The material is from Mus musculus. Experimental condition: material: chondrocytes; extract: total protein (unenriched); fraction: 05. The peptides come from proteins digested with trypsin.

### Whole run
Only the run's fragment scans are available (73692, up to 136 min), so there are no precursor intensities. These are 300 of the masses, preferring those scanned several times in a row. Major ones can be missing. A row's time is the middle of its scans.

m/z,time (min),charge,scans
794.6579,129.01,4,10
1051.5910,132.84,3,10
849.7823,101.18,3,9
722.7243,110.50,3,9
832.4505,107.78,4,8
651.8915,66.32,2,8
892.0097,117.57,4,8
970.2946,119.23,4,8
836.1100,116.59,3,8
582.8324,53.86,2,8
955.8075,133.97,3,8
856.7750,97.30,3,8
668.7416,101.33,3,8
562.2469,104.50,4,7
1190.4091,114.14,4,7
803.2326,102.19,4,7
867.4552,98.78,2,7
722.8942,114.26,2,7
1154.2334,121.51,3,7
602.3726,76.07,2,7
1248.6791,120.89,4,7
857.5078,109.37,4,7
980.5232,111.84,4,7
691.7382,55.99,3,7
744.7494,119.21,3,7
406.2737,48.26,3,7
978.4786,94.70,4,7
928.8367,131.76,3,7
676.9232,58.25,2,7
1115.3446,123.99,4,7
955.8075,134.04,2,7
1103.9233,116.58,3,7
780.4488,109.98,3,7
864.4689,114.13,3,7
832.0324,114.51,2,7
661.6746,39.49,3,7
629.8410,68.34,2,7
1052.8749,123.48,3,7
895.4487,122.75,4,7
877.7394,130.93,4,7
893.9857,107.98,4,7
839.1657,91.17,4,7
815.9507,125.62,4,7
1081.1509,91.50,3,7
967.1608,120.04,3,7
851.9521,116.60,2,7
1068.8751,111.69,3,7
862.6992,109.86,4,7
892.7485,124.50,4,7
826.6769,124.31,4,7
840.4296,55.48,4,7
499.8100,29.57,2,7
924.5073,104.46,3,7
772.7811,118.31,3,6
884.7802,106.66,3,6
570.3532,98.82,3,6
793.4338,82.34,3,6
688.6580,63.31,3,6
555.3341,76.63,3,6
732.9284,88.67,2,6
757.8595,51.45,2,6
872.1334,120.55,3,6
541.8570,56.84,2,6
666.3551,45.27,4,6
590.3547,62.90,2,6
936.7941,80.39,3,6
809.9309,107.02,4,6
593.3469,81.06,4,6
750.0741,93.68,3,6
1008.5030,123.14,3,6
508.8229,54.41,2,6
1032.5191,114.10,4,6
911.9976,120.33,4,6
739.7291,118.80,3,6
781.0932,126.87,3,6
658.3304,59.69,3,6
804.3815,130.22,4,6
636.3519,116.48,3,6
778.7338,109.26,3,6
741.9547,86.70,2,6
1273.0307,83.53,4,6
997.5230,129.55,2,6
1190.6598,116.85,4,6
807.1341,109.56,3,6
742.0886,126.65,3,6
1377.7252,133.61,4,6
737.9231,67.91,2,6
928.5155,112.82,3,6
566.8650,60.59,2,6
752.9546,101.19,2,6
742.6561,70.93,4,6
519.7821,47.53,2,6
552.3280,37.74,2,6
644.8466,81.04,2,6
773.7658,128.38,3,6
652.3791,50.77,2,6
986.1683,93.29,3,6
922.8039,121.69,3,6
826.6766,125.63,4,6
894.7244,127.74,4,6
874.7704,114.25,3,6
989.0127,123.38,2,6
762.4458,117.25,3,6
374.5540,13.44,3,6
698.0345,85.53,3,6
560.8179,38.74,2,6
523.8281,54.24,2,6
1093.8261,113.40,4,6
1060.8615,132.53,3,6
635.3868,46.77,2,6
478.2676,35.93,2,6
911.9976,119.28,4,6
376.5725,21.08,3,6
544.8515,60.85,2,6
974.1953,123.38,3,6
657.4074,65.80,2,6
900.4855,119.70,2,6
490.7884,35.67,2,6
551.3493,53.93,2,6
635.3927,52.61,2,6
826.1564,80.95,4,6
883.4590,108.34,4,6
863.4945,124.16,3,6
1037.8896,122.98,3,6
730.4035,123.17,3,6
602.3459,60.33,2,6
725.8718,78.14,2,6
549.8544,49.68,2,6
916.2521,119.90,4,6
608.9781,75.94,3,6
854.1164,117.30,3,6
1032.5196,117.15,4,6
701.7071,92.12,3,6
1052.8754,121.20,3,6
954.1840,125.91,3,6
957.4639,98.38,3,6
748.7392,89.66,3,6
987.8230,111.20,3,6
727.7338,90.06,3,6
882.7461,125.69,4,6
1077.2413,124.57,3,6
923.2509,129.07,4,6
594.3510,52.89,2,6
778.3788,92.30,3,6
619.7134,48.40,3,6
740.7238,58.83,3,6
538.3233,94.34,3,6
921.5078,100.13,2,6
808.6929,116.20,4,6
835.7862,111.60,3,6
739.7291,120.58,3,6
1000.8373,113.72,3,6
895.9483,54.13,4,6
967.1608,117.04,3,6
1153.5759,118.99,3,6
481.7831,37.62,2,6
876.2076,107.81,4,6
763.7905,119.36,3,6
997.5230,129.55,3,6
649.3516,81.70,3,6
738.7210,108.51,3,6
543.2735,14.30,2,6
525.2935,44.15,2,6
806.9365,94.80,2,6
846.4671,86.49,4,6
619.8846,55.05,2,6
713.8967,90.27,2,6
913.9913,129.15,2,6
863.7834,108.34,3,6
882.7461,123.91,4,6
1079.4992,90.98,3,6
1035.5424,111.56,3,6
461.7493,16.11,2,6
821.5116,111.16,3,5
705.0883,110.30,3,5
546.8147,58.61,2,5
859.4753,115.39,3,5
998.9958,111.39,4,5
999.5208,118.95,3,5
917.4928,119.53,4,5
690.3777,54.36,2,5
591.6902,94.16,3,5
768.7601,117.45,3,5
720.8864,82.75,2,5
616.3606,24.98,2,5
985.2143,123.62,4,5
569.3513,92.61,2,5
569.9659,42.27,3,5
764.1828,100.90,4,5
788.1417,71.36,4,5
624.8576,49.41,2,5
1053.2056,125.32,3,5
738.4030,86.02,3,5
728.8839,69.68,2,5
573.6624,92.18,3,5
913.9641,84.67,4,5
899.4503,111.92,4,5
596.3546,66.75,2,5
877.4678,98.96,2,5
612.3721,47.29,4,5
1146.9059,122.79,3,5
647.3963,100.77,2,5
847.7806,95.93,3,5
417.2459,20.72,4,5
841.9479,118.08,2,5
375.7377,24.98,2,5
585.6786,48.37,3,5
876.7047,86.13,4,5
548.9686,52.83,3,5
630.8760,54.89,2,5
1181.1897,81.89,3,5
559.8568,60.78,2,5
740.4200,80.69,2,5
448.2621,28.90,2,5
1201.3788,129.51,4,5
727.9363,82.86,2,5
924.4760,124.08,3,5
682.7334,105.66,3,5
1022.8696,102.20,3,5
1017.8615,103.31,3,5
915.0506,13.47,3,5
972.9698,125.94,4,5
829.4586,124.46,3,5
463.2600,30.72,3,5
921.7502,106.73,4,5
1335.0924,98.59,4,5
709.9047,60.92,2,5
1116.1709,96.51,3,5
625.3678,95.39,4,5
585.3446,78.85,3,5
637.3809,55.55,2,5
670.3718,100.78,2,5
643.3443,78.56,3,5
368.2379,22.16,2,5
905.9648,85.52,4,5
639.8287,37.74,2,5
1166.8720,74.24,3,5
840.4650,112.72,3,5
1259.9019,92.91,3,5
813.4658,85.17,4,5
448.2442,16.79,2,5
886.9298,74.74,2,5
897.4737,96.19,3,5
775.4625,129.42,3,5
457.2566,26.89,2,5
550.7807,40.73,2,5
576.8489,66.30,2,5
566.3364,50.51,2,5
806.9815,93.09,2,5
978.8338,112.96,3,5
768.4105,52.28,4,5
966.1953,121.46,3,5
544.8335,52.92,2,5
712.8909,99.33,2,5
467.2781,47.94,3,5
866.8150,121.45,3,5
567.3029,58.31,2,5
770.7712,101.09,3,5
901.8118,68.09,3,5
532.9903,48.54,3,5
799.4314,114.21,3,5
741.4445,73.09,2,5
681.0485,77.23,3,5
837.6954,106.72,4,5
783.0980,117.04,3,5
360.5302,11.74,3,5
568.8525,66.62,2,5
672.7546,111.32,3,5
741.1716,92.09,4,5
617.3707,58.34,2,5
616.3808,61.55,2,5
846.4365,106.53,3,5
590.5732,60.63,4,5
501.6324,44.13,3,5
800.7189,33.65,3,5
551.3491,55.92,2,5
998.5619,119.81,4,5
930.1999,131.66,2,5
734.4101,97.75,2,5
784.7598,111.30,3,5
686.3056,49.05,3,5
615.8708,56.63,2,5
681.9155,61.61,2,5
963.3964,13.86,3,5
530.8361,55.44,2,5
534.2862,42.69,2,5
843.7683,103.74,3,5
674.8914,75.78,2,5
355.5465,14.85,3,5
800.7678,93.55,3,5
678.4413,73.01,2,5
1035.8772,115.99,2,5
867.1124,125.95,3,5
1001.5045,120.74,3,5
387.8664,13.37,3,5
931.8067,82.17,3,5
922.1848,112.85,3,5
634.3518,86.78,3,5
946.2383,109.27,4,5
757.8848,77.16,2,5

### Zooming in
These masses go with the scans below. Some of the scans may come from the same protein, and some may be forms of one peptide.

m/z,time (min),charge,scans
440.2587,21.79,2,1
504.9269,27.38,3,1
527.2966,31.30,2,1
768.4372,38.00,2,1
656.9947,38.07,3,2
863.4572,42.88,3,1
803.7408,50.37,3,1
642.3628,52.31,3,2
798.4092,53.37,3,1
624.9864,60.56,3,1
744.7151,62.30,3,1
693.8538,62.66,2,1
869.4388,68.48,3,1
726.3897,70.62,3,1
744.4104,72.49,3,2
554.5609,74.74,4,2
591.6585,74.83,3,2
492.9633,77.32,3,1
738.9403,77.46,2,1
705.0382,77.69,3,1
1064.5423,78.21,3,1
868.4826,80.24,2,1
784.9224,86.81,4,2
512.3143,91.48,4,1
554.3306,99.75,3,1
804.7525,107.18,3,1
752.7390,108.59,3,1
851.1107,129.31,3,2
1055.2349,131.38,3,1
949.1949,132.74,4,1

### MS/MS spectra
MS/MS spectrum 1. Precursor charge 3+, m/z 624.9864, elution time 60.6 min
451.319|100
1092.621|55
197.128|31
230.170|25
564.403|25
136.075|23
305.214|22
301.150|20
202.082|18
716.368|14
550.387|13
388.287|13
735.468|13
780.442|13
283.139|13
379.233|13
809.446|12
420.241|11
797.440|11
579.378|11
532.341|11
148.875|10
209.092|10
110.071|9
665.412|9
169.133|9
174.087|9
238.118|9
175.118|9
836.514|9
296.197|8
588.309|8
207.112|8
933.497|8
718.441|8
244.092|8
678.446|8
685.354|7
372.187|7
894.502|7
Marked peaks:
451.319: y1
564.403: y2
678.446: y3
735.468: y4
836.514: y5
1092.621: y7
202.082: b2
301.150: b3
372.187: b4
718.441: y4-NH3
283.139: b3-H2O
174.087: a2
244.092: DQ internal
136.075: immonium Y
305.214: whole tag
Possible sequences:
1. NSVAYMDQQTGNLK[+304.2071] - 0.99
Protein: Collagen alpha-1(I) chain (Col1a1, P11087)

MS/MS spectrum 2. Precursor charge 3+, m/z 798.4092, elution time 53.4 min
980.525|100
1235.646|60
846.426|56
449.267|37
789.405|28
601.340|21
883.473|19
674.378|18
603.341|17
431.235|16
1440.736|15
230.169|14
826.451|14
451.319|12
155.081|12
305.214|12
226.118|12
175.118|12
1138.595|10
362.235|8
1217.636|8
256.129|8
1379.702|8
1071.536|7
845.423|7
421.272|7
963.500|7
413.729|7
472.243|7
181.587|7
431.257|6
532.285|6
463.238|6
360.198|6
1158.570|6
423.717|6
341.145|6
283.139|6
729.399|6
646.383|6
Marked peaks:
175.118: y1
360.198: y3
431.235: y4
601.340: y6
729.399: y7
826.451: y8
413.729: y8(2+)
883.473: y9
980.525: y10
1138.595: y12
1235.646: y13
1379.702: y15
362.235: b1
449.267: b2
603.341: b4
674.378: b5
789.405: b6
846.426: b7
1071.536: b10
1158.570: b11
963.500: y10-NH3
532.285: y11-H2O(2+)
1217.636: y13-H2O
431.257: b2-H2O
421.272: a2
646.383: a5
155.081: PG internal
226.118: PQ internal
256.129: PGT internal
283.139: GPQ internal
341.145: PGAD internal
305.214: whole tag
Possible sequences:
1. [+304.2071]-GSPGADGPAGSPGTPGPQGIAGQR - 0.99
Protein: Collagen alpha-1(I) chain (Col1a1, P11087)

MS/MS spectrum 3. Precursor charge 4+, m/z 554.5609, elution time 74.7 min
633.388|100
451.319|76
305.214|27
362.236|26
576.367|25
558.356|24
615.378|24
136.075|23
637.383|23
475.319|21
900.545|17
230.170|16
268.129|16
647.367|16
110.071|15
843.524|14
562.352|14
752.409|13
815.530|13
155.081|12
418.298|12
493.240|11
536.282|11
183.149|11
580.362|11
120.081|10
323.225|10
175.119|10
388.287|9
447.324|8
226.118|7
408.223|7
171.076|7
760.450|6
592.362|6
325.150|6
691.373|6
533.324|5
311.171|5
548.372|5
Marked peaks: none made
Possible sequences: no peptide assigned

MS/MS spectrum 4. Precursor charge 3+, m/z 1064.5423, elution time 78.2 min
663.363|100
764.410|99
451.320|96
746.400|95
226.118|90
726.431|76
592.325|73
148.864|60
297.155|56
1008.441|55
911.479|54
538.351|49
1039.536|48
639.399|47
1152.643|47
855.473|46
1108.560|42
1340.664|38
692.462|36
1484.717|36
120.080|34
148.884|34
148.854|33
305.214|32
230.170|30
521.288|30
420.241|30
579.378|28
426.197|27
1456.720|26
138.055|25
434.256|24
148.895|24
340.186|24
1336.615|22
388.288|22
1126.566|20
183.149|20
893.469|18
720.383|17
Marked peaks:
451.320: y1
538.351: y2
639.399: y3
726.431: y4
855.473: y5
1152.643: y8
420.241: b1
521.288: b2
592.325: b3
663.363: b4
764.410: b5
911.479: b6
1039.536: b7
1126.566: b8
1340.664: b10
1484.717: b12
746.400: b5-H2O
893.469: b6-H2O
1108.560: b8-H2O
1456.720: a12
226.118: PQ internal
297.155: PQA internal
340.186: PLE internal
426.197: PQAE internal
120.080: immonium F
305.214: whole tag
Possible sequences:
1. [+304.2071]-DTAATFQSVDGSPQAEQSPLESTSK[+304.2071] picked at isotope +2 - 0.99
Protein: Zinc finger C3HC-type protein 1 (Zc3hc1, Q80YV2)

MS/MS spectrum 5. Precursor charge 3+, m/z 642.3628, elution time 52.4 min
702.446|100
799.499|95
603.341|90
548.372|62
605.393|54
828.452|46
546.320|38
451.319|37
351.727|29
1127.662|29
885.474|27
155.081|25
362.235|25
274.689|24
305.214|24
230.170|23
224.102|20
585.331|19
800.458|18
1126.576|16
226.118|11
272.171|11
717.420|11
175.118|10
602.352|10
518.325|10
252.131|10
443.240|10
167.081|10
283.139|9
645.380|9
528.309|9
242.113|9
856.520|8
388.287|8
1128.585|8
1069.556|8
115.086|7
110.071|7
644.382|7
Marked peaks:
451.319: y1
548.372: y2
274.689: y2(2+)
605.393: y3
702.446: y4
351.727: y4(2+)
799.499: y5
856.520: y6
362.235: b1
546.320: b3
603.341: b4
828.452: b6
885.474: b7
1069.556: b9
1126.576: b10
528.309: b3-H2O
585.331: b4-H2O
518.325: a3
800.458: a6
155.081: GP internal
224.102: PSG-H2O internal
226.118: PQ internal
242.113: PSG internal
283.139: GPQ internal
305.214: whole tag
Possible sequences:
1. [+304.2071]-GPSGPQGPSGPPGPK[+304.2071] - 0.99
Protein: Collagen alpha-1(I) chain (Col1a1, P11087)

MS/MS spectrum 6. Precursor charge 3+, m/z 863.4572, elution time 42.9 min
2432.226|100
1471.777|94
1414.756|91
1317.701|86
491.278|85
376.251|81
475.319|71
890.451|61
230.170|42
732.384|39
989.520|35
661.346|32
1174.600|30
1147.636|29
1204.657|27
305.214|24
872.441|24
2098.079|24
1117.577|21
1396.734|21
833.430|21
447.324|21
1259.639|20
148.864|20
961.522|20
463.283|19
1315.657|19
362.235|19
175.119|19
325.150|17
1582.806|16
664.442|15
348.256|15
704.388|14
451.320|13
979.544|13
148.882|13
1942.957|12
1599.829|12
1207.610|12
Marked peaks:
175.119: y1
664.442: y3
979.544: y6
1147.636: y8
1204.657: y9
1317.701: y10
1414.756: y11
1471.777: y12
1599.829: y13
2098.079: y19
362.235: b1
491.278: b2
661.346: b4
732.384: b5
833.430: b6
890.451: b7
989.520: b8
1117.577: b9
1174.600: b10
1582.806: y13-NH3
872.441: b7-H2O
463.283: a2
704.388: a5
961.522: a8
325.150: GPP[+15.9949]G internal
305.214: whole tag
Possible sequences:
1. [+304.2071]-GEP[+15.9949]GATGVQGPP[+15.9949]GPAGEEGK[+304.2071]R - 0.75
Protein: Collagen alpha-1(I) chain (Col1a1, P11087), if the peptide is right

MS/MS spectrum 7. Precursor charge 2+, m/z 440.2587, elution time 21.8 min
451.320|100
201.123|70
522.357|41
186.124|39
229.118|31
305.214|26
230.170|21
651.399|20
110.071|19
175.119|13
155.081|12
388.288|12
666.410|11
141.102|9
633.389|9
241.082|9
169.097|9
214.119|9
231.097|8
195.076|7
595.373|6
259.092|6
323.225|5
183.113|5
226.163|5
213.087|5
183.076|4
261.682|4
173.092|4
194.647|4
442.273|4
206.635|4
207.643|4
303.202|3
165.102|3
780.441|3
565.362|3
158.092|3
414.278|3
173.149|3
Marked peaks: none made
Possible sequences: none found

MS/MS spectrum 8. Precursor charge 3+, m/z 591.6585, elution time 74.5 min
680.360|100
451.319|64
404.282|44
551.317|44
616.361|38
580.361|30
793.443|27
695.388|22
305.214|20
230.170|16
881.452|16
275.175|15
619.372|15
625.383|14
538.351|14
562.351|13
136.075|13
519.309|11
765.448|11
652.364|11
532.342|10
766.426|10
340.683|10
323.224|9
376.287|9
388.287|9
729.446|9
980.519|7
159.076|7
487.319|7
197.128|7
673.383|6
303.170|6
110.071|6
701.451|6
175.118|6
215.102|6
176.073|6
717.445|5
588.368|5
Marked peaks:
451.319: y1
580.361: y2
695.388: y3
766.426: y4
881.452: y5
980.519: y6
404.282: b1
551.317: b2
680.360: b3
793.443: b4
562.351: y2-H2O
487.319: b2-CH4SO
616.361: b3-CH4SO
729.446: b4-CH4SO
376.287: a1
652.364: a3
765.448: a4
215.102: VD internal
305.214: whole tag
Possible sequences:
1. [+304.2071]-VM[+15.9949]EIVDADEK[+304.2071] - 0.99
Protein: FACT complex subunit SPT16 (Supt16h, Q920B9)

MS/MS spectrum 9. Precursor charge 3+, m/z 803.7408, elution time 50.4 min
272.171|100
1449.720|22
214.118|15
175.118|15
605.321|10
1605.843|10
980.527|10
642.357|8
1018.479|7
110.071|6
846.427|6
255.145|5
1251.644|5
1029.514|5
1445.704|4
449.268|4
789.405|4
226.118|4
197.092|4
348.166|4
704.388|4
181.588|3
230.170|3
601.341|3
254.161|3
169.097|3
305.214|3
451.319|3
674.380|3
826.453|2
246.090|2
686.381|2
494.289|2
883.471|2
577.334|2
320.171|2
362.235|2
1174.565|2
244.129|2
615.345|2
Marked peaks:
175.118: y1
601.341: y6
826.453: y8
883.471: y9
980.527: y10
1251.644: y13
362.235: b1
449.268: b2
674.380: b5
789.405: b6
846.427: b7
1449.720: y16-NH3
226.118: PGA internal
305.214: whole tag
Possible sequences:
1. [+304.2071]-GSPGADGPAGSP[+15.9949]GTPGPQGIAGQR - 0.35
Protein: Collagen alpha-1(I) chain (Col1a1, P11087), if the peptide is right

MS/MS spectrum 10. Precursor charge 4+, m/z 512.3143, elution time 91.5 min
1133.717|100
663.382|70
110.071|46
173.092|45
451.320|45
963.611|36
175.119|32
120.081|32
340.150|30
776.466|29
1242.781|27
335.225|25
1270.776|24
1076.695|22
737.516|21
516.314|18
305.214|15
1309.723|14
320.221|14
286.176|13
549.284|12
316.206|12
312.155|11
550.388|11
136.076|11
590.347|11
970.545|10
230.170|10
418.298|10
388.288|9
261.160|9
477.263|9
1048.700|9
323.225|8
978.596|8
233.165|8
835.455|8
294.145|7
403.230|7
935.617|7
Marked peaks:
175.119: y1
403.230: y3
516.314: y4
663.382: y5
776.466: y6
970.545: y8
1309.723: y11
737.516: b1
963.611: b3
1076.695: b4
1133.717: b5
1270.776: b6
477.263: y8-NH3(2+)
935.617: a3
1048.700: a4
1242.781: a6
233.165: IF-CO internal
261.160: IF internal
110.071: immonium H
120.081: immonium F
305.214: whole tag
Possible sequences:
1. [+304.2071]-K[+304.2071]PEIGHIFLLDR - 0.99
Protein: Vacuolar protein sorting-associated protein 33B (Vps33b, P59016)

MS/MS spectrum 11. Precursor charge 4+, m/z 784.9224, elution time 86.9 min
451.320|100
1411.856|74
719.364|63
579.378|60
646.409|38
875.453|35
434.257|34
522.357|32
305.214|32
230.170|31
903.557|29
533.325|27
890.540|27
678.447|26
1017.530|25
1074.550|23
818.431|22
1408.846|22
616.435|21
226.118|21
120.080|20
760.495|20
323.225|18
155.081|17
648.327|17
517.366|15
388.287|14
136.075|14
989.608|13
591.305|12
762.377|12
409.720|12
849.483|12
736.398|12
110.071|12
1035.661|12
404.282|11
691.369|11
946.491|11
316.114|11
Marked peaks:
451.320: y1
522.357: y2
579.378: y3
678.447: y4
903.557: y7
591.305: b3
648.327: b4
719.364: b5
818.431: b6
875.453: b7
946.491: b8
1017.530: b9
1074.550: b10
691.369: a5
155.081: GP internal
226.118: AGP internal
120.080: immonium F
305.214: whole tag
Possible sequences:
1. [+304.2071]-GNDGAVGAAGPPGPTGPTGPPGFPGAVGAK[+304.2071] - 0.90
Protein: Collagen alpha-1(I) chain (Col1a1, P11087)

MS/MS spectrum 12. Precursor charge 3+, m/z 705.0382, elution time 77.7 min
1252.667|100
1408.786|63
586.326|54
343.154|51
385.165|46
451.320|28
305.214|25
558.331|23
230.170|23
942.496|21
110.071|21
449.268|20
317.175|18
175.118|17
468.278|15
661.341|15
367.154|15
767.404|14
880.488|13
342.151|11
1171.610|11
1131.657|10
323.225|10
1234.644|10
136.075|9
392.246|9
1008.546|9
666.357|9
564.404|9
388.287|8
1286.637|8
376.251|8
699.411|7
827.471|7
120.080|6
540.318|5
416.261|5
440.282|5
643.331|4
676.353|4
Marked peaks:
175.118: y1
666.357: y6
767.404: y7
880.488: y8
1008.546: y9
1171.610: y10
1286.637: y11
392.246: b1
449.268: b2
586.326: b3
699.411: b4
827.471: b5
942.496: b6
558.331: a3
110.071: immonium H
120.080: immonium F
136.075: immonium Y
305.214: whole tag
Possible sequences:
1. [+304.2071]-SGHIQDYQITASSVFR - 0.99
Protein: EGF-like repeat and discoidin I-like domain-containing protein 3 (Edil3, O35474)

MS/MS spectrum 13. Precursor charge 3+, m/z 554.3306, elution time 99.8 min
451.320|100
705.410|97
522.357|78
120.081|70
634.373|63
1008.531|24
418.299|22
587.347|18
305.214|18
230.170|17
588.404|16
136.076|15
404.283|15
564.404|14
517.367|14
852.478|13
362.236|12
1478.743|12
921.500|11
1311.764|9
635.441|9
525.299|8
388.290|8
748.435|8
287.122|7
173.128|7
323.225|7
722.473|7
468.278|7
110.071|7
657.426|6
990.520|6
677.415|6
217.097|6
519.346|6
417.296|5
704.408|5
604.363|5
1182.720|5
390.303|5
Marked peaks:
451.320: y1
522.357: y2
635.441: y3
722.473: y4
418.299: b1
519.346: b2
634.373: b3
705.410: b4
852.478: b5
921.500: b6-H2O
1008.531: b7-H2O
390.303: a1
677.415: a4
120.081: immonium F
305.214: whole tag
Possible sequences:
1. [+304.2071]-ITDAFSSLAK[+304.2071] - 0.99
Protein: Vacuolar protein sorting-associated protein 33B (Vps33b, P59016)

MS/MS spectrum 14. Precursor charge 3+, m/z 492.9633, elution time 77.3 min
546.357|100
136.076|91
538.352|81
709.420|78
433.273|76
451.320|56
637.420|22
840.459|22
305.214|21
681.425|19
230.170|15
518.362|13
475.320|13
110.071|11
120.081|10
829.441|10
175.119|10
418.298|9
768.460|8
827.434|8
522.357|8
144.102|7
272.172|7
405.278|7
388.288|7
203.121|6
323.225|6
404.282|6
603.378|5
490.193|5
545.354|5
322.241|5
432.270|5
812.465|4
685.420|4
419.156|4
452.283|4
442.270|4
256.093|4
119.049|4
Marked peaks:
451.320: y1
538.352: y2
637.420: y3
768.460: y4
433.273: b1
546.357: b2
709.420: b3
840.459: b4
405.278: a1
518.362: a2
681.425: a3
812.465: a4
136.076: immonium Y
305.214: whole tag
Possible sequences:
1. [+304.2071]-QLYMVSK[+304.2071] - 0.99
Protein: RNA cytosine C(5)-methyltransferase NSUN2 (Nsun2, Q1HFZ0)

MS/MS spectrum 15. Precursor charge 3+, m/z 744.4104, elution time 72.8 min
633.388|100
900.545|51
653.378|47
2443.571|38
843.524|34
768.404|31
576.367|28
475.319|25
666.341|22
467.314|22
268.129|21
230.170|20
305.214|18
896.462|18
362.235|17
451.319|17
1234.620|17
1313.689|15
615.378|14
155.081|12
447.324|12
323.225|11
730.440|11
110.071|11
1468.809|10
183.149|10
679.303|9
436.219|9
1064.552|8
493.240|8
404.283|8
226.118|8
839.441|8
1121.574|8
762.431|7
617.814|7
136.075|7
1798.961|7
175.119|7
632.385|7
Marked peaks: none made
Possible sequences: none found

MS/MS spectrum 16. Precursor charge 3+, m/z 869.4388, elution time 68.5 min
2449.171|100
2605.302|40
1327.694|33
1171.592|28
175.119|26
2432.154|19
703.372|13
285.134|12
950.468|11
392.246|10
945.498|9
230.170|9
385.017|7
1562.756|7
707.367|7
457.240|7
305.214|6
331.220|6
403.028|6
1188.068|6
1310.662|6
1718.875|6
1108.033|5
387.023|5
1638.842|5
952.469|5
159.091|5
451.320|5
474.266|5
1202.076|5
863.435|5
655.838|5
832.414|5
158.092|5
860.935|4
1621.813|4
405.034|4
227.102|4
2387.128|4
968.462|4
Marked peaks:
175.119: y1
474.266: y4
703.372: y7
832.414: y8
945.498: y9
1171.592: y11
1327.694: y12
1638.842: y15
863.435: y16(2+)
950.468: y18(2+)
1108.033: y20(2+)
392.246: b1
707.367: b3
968.462: b6
952.469: b14(2+)
158.092: y1-NH3
457.240: y4-NH3
1310.662: y12-NH3
655.838: y12-NH3(2+)
1621.813: y15-NH3
227.102: PE internal
159.091: immonium W
305.214: whole tag
Possible sequences:
1. [+304.2071]-SWESSSPVDRPELEAASPTTR - 0.99
Protein: Zinc finger C3HC-type protein 1 (Zc3hc1, Q80YV2)

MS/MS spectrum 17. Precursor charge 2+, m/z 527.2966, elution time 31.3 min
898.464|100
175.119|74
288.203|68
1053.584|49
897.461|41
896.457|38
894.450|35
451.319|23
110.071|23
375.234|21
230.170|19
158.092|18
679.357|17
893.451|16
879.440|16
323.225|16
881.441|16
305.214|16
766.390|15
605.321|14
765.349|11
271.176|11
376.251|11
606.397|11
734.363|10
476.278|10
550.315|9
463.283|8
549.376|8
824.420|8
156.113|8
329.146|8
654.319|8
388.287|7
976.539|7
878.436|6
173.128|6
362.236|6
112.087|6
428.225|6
Marked peaks:
175.119: y1
288.203: y2
375.234: y3
376.251: b1
463.283: b2
550.315: b3
679.357: b4
766.390: b5
158.092: y1-NH3
271.176: y2-NH3
1053.584: parent
112.087: immonium R-NH3
305.214: whole tag
Possible sequences:
1. [+304.2071]-ASSESLR - 0.99
Protein: Vacuolar protein sorting-associated protein 33B (Vps33b, P59016) (or a close relative)

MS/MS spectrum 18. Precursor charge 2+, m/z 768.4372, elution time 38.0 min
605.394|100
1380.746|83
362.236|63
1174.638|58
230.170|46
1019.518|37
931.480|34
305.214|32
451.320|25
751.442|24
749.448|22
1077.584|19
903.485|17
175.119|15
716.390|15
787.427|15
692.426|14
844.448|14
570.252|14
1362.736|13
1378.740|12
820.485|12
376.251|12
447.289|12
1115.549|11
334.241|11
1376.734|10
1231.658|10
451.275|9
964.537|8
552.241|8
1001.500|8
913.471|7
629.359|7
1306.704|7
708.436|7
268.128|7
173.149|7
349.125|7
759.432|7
Marked peaks:
451.320: y1
605.394: y3
692.426: y4
749.448: y5
820.485: y6
964.537: y8
1077.584: y9
1174.638: y10
362.236: b1
629.359: b4
716.390: b5
787.427: b6
844.448: b7
931.480: b8
913.471: b8-H2O
334.241: a1
903.485: a8
759.432: parent-H2O(2+)
268.128: PP[+15.9949]G internal
305.214: whole tag
Possible sequences:
1. [+304.2071]-GPP[+15.9949]GSAGSPGK[+304.2071] - 0.90
Protein: Collagen alpha-1(I) chain (Col1a1, P11087)

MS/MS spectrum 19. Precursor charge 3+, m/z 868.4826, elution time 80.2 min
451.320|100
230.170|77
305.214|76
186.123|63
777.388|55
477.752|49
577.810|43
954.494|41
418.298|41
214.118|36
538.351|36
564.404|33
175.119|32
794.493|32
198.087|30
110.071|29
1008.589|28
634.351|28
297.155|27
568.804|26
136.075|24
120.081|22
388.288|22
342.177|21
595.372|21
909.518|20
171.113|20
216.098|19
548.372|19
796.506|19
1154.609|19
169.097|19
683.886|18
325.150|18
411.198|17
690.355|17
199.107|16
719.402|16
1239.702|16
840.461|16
Marked peaks:
451.320: y1
538.351: y2
595.372: y3
954.494: b5
477.752: b5(2+)
1154.609: b7
577.810: b7(2+)
634.351: b8(2+)
683.886: b9(2+)
719.402: b10(2+)
568.804: b7-H2O(2+)
136.075: immonium Y
305.214: whole tag
Possible sequences:
1. [+304.2071]-RQSYDISIVAQVDQTGSK[+304.2071] - 0.90
Protein: Histone-arginine methyltransferase CARM1 (Carm1, Q9WVG6)

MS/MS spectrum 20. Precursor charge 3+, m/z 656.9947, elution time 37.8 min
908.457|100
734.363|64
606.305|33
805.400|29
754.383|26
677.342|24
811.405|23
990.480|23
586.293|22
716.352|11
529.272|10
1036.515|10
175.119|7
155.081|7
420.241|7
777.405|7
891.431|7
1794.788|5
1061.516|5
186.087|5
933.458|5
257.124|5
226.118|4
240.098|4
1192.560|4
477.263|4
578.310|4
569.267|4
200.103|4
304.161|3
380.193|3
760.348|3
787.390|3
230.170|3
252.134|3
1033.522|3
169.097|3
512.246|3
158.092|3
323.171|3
Marked peaks:
175.119: y1
304.161: y2
529.272: y5
586.293: y6
754.383: y8
811.405: y9
908.457: y10
1036.515: y12
420.241: b1
477.263: b2
606.305: b3
677.342: b4
734.363: b5
805.400: b6
933.458: b7
990.480: b8
1061.516: b9
158.092: y1-NH3
512.246: y5-NH3
569.267: y6-NH3
891.431: y10-NH3
716.352: b5-H2O
787.390: b6-H2O
578.310: a3
777.405: a6
1033.522: a9
155.081: PG internal
169.097: AP internal
186.087: QG internal
200.103: AQ internal
226.118: GAP internal
252.134: PGP internal
257.124: GAQ internal
323.171: APGP internal
380.193: PGPAG internal
Possible sequences:
1. [+304.2071]-DGEAGAQGAPGPAGPAGER - 0.99
Protein: Collagen alpha-1(I) chain (Col1a1, P11087)

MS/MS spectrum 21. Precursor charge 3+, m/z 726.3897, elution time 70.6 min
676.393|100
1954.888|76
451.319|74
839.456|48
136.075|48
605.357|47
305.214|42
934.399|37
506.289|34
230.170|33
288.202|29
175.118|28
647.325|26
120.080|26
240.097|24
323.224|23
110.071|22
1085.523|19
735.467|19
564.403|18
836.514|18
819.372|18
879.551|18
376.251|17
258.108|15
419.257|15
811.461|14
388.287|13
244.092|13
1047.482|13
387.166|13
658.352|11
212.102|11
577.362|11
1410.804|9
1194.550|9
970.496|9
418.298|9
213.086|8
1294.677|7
Against scan 1, the neutral mass is about 304.21 Da heavier. Recurring here: that scan's y1, y2, y4 and y5. Shifted by that mass: scan 1's b2 to 506.289, b3 to 605.357, b4 to 676.393.
Marked peaks:
451.319: y1
564.403: y2
735.467: y4
836.514: y5
419.257: b1
506.289: b2
605.357: b3
676.393: b4
839.456: b5
970.496: b6
1085.523: b7
577.362: a3
811.461: a5
244.092: DQ internal
136.075: immonium Y
305.214: whole tag
Possible sequences:
1. [+304.2071]-NSVAYMDQQTGNLK[+304.2071] - 0.99
Protein: Collagen alpha-1(I) chain (Col1a1, P11087)

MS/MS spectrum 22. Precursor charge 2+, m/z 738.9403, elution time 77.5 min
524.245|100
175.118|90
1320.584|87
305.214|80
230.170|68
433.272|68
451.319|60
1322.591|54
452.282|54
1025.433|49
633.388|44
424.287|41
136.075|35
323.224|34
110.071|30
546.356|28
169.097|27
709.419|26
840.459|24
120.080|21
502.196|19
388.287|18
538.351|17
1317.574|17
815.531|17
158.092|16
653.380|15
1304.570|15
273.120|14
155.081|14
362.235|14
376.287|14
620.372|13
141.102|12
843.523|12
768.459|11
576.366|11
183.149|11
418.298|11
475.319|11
Same neutral mass as scan 14, in a different charge state and at about the same time. Shared peaks include scan 14's b1, b2, b3, b4, y1, y2 and y4.
Marked peaks:
451.319: y1
538.351: y2
768.459: y4
433.272: b1
546.356: b2
709.419: b3
840.459: b4
136.075: immonium Y
305.214: whole tag
Possible sequences:
1. [+304.2071]-QLYMVSK[+304.2071] - 0.99
Protein: RNA cytosine C(5)-methyltransferase NSUN2 (Nsun2, Q1HFZ0)

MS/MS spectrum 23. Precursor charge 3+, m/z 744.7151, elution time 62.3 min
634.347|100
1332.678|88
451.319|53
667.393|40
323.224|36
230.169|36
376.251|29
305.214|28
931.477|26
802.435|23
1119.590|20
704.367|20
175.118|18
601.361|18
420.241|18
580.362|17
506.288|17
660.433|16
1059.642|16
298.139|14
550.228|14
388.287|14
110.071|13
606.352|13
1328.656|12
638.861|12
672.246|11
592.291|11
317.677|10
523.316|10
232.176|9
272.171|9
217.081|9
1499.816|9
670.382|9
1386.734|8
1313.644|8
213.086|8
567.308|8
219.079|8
Marked peaks:
451.319: y1
580.362: y2
667.393: y3
506.288: b2
634.347: b3
802.435: b5
931.477: b6
592.291: y8-NH3(2+)
606.352: a3
298.139: PAE internal
305.214: whole tag
Possible sequences:
1. [+304.2071]-SNQPAETDSMSLSEK[+304.2071] - 0.99
Protein: Zinc finger C3HC-type protein 1 (Zc3hc1, Q80YV2)

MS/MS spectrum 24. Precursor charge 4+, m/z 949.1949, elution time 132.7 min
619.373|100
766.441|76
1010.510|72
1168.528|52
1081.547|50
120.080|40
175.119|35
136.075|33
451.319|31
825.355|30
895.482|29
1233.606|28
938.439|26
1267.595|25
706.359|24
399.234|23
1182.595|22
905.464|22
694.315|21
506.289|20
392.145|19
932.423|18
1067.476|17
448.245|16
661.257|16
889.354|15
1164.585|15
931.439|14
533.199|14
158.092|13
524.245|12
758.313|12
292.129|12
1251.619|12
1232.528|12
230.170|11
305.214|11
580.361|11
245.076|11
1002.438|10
Marked peaks:
175.119: y1
524.245: y4
758.313: y6
889.354: y7
1002.438: y8
1232.528: y10
506.289: b2
619.373: b3
766.441: b4
895.482: b5
1010.510: b6
1081.547: b7
1182.595: b8
158.092: y1-NH3
694.315: y6-CH4SO
825.355: y7-CH4SO
938.439: y8-CH4SO
1067.476: y9-CH4SO
1168.528: y10-CH4SO
1267.595: y11-CH4SO
1164.585: b8-H2O
1251.619: b9-H2O
245.076: ED internal
392.145: FED internal
120.080: immonium F
136.075: immonium Y
305.214: whole tag
Possible sequences:
1. [+304.2071]-SNLFEDATSALVTGQSYENMVTEIMSM[+15.9949]GYER - 0.85
Protein: UV excision repair protein RAD23 homolog B (Rad23b, P54728)

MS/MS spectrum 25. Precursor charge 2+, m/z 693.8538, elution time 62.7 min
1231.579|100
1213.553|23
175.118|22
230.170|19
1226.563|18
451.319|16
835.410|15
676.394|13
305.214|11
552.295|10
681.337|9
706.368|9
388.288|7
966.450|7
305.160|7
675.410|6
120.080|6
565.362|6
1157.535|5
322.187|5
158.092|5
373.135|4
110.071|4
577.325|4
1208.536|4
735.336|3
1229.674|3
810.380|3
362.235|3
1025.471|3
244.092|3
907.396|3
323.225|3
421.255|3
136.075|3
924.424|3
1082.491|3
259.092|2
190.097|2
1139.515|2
Marked peaks:
175.118: y1
322.187: y2
421.255: y3
552.295: y4
681.337: y5
810.380: y6
924.424: y7
1025.471: y8
362.235: b1
577.325: b3
706.368: b4
835.410: b5
966.450: b6
158.092: y1-NH3
305.160: y2-NH3
907.396: y7-NH3
373.135: NEE internal
120.080: immonium F
305.214: whole tag
Possible sequences:
1. [+304.2071]-GTNEEMVFR - 0.99
Protein: EGF-like repeat and discoidin I-like domain-containing protein 3 (Edil3, O35474)

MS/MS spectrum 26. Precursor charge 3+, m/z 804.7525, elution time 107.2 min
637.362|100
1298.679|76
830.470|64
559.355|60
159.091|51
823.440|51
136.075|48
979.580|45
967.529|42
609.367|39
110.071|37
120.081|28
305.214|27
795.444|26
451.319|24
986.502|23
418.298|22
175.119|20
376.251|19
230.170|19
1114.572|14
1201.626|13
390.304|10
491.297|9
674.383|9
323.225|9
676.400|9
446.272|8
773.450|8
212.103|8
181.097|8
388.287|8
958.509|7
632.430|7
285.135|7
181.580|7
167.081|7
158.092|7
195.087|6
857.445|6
Marked peaks:
175.119: y1
446.272: y4
559.355: y5
674.383: y6
773.450: y7
830.470: y8
967.529: y9
1201.626: y11
1298.679: y12
376.251: b1
637.362: b3
823.440: b4
986.502: b5
1114.572: b6
158.092: y1-NH3
609.367: a3
795.444: a4
958.509: a5
195.087: HG internal
285.135: FH internal
110.071: immonium H
120.081: immonium F
136.075: immonium Y
159.091: immonium W
305.214: whole tag
Possible sequences:
1. [+304.2071]-ANFWYQPSFHGVDLSALR - 0.99
Protein: Histone-arginine methyltransferase CARM1 (Carm1, Q9WVG6)

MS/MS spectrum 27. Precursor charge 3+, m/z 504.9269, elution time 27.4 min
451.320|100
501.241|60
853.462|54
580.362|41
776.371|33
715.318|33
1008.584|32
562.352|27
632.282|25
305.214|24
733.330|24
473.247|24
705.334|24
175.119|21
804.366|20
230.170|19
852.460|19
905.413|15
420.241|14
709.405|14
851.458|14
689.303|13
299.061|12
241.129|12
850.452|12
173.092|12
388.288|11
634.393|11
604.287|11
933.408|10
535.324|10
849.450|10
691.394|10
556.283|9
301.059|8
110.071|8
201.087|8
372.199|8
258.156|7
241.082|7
Marked peaks:
451.320: y1
580.362: y2
709.405: y3
258.156: b2
372.199: b3
501.241: b4
632.282: b5
733.330: b6
804.366: b7
933.408: b8
562.352: y2-H2O
691.394: y3-H2O
241.129: b2-NH3
715.318: b6-H2O
473.247: a4
604.287: a5
705.334: a6
776.371: a7
905.413: a8
173.092: TA internal
201.087: AE internal
305.214: whole tag
Possible sequences:
1. TRNEMTAEEK[+304.2071] - 0.99
Protein: FACT complex subunit SPT16 (Supt16h, Q920B9)

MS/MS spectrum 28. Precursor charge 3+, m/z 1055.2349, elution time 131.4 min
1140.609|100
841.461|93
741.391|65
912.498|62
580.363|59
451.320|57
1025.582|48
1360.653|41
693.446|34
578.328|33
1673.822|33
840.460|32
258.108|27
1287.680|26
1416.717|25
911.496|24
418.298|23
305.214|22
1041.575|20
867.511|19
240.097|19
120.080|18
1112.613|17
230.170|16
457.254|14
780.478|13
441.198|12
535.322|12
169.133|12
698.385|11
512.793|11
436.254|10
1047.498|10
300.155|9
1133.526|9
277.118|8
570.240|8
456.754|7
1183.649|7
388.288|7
Marked peaks:
451.320: y1
580.363: y2
693.446: y3
436.254: b1
535.322: b2
698.385: b3
1133.526: b7
1360.653: b9
300.155: EAV internal
441.198: PVED internal
570.240: PVEDE internal
305.214: whole tag
Possible sequences:
1. [+304.2071]-MVYSTC[+57.0215]SLNPVEDEAVIAALLEK[+304.2071] picked at isotope +3 - 0.90
Protein: RNA cytosine C(5)-methyltransferase NSUN2 (Nsun2, Q1HFZ0)

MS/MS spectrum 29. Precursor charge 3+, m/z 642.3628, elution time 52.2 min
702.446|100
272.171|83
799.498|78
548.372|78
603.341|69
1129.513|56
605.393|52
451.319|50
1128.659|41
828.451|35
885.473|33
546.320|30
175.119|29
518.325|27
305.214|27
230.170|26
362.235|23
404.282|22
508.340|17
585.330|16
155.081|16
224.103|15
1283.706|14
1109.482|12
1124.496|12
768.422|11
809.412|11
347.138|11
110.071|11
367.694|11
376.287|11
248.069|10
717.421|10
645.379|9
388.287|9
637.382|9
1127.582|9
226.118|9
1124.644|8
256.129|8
The same precursor as scan 5 and at about the same time. Recurring here: that scan's b4, b6, b7, y1, y2, y3, y4 and y5.
Marked peaks:
451.319: y1
548.372: y2
605.393: y3
702.446: y4
799.498: y5
362.235: b1
546.320: b3
603.341: b4
828.451: b6
885.473: b7
585.330: b4-H2O
518.325: a3
155.081: GP internal
226.118: PQ internal
305.214: whole tag
Possible sequences:
1. [+304.2071]-GPSGPQGPSGPPGPK[+304.2071] - 0.99
Protein: Collagen alpha-1(I) chain (Col1a1, P11087)

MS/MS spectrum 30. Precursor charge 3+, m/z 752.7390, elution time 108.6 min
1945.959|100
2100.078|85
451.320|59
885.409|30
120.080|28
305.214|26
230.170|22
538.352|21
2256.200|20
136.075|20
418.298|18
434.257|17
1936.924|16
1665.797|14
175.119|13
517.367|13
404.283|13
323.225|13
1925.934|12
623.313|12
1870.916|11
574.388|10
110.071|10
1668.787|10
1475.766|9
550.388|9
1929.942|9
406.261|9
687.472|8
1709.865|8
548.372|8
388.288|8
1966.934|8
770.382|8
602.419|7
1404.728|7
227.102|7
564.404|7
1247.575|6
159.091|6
Marked peaks:
451.320: y1
1404.728: y9
1475.766: y10
1709.865: y12
434.257: b1
406.261: a1
2256.200: parent
120.080: immonium F
136.075: immonium Y
305.214: whole tag
Possible sequences:
1. [+304.2071]-EISFAYEVLSNPEK[+304.2071] with a sodium ion in place of a proton (+21.982 Da); the site is not settled - 0.40
2. [+304.2071]-IEPMRETSLNGTTFTVR - 0.15
Protein: DnaJ homolog subfamily A member 2 (Dnaja2, Q9QYJ0), if the peptide is right

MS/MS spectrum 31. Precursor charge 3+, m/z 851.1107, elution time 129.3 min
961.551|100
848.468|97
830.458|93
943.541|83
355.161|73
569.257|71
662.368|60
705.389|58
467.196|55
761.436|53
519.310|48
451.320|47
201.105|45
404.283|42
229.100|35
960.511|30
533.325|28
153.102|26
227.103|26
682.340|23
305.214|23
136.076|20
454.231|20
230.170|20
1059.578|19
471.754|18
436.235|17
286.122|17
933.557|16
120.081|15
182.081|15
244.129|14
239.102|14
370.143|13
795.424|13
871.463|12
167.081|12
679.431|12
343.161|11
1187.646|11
Marked peaks:
182.081: y1
239.102: y2
370.143: y3
467.196: y4
404.283: b1
533.325: b2
662.368: b3
761.436: b4
848.468: b5
961.551: b6
1187.646: b8
830.458: b5-H2O
943.541: b6-H2O
933.557: a6
201.105: PM-CO internal
227.103: PE internal
229.100: PM internal
286.122: PMG internal
343.161: QVD internal
355.161: PEQ internal
454.231: PEQV internal
569.257: PEQVD internal
682.340: PEQVDI internal
136.076: immonium Y
305.214: whole tag
Possible sequences:
1. [+304.2071]-VEEVSLPEQVDIIISEPMGY - 0.99
Protein: Histone-arginine methyltransferase CARM1 (Carm1, Q9WVG6)

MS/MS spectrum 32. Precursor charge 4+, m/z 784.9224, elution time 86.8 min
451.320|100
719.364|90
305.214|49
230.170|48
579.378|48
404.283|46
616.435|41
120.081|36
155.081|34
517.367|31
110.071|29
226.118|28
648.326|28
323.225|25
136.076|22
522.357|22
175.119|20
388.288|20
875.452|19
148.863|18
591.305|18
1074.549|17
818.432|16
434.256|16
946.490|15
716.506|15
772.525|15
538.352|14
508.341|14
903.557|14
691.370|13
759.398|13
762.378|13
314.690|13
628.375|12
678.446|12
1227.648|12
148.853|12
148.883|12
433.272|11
Same precursor as scan 11 and at about the same time. Shared peaks include scan 11's b7, b8, b10, y1, y2, y3, y4 and y7.
Marked peaks:
451.320: y1
522.357: y2
579.378: y3
678.446: y4
903.557: y7
591.305: b3
648.326: b4
719.364: b5
818.432: b6
875.452: b7
946.490: b8
1074.549: b10
691.370: a5
155.081: GP internal
226.118: AGP internal
120.081: immonium F
305.214: whole tag
Possible sequences:
1. [+304.2071]-GNDGAVGAAGPPGPTGPTGPPGFPGAVGAK[+304.2071] - 0.90
Protein: Collagen alpha-1(I) chain (Col1a1, P11087)

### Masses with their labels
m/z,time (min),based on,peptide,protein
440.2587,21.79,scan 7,unknown,-
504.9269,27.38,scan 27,TRNEMTAEEK[+304.2071],Supt16h
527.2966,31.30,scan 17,[+304.2071]-ASSESLR,Vps33b (or a close relative)
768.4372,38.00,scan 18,[+304.2071]-GPP[+15.9949]GSAGSPGK[+304.2071],Col1a1
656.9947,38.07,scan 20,[+304.2071]-DGEAGAQGAPGPAGPAGER,Col1a1
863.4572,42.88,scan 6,[+304.2071]-GEP[+15.9949]GATGVQGPP[+15.9949]GPAGEEGK[+304.2071]R (uncertain),"Col1a1, if the peptide is right"
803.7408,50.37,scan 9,[+304.2071]-GSPGADGPAGSP[+15.9949]GTPGPQGIAGQR (only a guess),"Col1a1, if the peptide is right"
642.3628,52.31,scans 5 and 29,[+304.2071]-GPSGPQGPSGPPGPK[+304.2071],Col1a1
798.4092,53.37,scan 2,[+304.2071]-GSPGADGPAGSPGTPGPQGIAGQR,Col1a1
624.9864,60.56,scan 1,NSVAYMDQQTGNLK[+304.2071],Col1a1
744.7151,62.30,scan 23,[+304.2071]-SNQPAETDSMSLSEK[+304.2071],Zc3hc1
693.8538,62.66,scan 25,[+304.2071]-GTNEEMVFR,Edil3
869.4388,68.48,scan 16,[+304.2071]-SWESSSPVDRPELEAASPTTR,Zc3hc1
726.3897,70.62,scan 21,[+304.2071]-NSVAYMDQQTGNLK[+304.2071],Col1a1
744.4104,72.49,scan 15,unknown,-
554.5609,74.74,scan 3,unknown,-
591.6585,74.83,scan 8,[+304.2071]-VM[+15.9949]EIVDADEK[+304.2071],Supt16h
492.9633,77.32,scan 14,[+304.2071]-QLYMVSK[+304.2071],Nsun2
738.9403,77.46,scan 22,[+304.2071]-QLYMVSK[+304.2071],Nsun2
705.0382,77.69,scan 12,[+304.2071]-SGHIQDYQITASSVFR,Edil3
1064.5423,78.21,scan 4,[+304.2071]-DTAATFQSVDGSPQAEQSPLESTSK[+304.2071] picked at isotope +2,Zc3hc1
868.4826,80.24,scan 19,[+304.2071]-RQSYDISIVAQVDQTGSK[+304.2071],Carm1
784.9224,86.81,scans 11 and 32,[+304.2071]-GNDGAVGAAGPPGPTGPTGPPGFPGAVGAK[+304.2071],Col1a1
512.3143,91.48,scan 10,[+304.2071]-K[+304.2071]PEIGHIFLLDR,Vps33b
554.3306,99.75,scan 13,[+304.2071]-ITDAFSSLAK[+304.2071],Vps33b
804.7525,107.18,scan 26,[+304.2071]-ANFWYQPSFHGVDLSALR,Carm1
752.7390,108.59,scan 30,[+304.2071]-EISFAYEVLSNPEK[+304.2071] with a sodium ion in place of a proton (+21.982 Da) (unlocalised) (only a guess),"Dnaja2, if the peptide is right"
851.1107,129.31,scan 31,[+304.2071]-VEEVSLPEQVDIIISEPMGY,Carm1
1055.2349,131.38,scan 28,[+304.2071]-MVYSTC[+57.0215]SLNPVEDEAVIAALLEK[+304.2071] picked at isotope +3,Nsun2
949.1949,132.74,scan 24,[+304.2071]-SNLFEDATSALVTGQSYENMVTEIMSM[+15.9949]GYER,Rad23b

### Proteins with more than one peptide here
- Scans 1, 2, 5, 11, 18, 20, 21, 29 and 32: 6 peptides of Collagen alpha-1(I) chain (Col1a1, P11087). These scans cover residues 312-341, 405-419, 602-620, 924-947, 1131-1141 and 1361-1374 of its 1453 residues. Scans 6 and 9 may belong here too.
- Scans 4, 16 and 23: 3 peptides of Zinc finger C3HC-type protein 1 (Zc3hc1, Q80YV2). These scans cover residues 51-75, 353-373 and 470-484 of its 501 residues.
- Scans 8 and 27: 2 peptides of FACT complex subunit SPT16 (Supt16h, Q920B9). These scans cover residues 202-211 and 464-473 of its 1047 residues.
- Scans 10, 13 and 17: 3 peptides of Vacuolar protein sorting-associated protein 33B (Vps33b, P59016). These scans cover residues 222-233, 471-480 and 560-566 of its 617 residues. 1 of the peptides could also come from a close relative.
- Scans 12 and 25: 2 peptides of EGF-like repeat and discoidin I-like domain-containing protein 3 (Edil3, O35474). These scans cover residues 264-272 and 327-342 of its 480 residues.
- Scans 14, 22 and 28: 2 peptides of RNA cytosine C(5)-methyltransferase NSUN2 (Nsun2, Q1HFZ0). These scans cover residues 316-338 and 558-564 of its 757 residues.
- Scans 19, 26 and 31: 3 peptides of Histone-arginine methyltransferase CARM1 (Carm1, Q9WVG6). These scans cover residues 243-262, 311-328 and 446-463 of its 608 residues.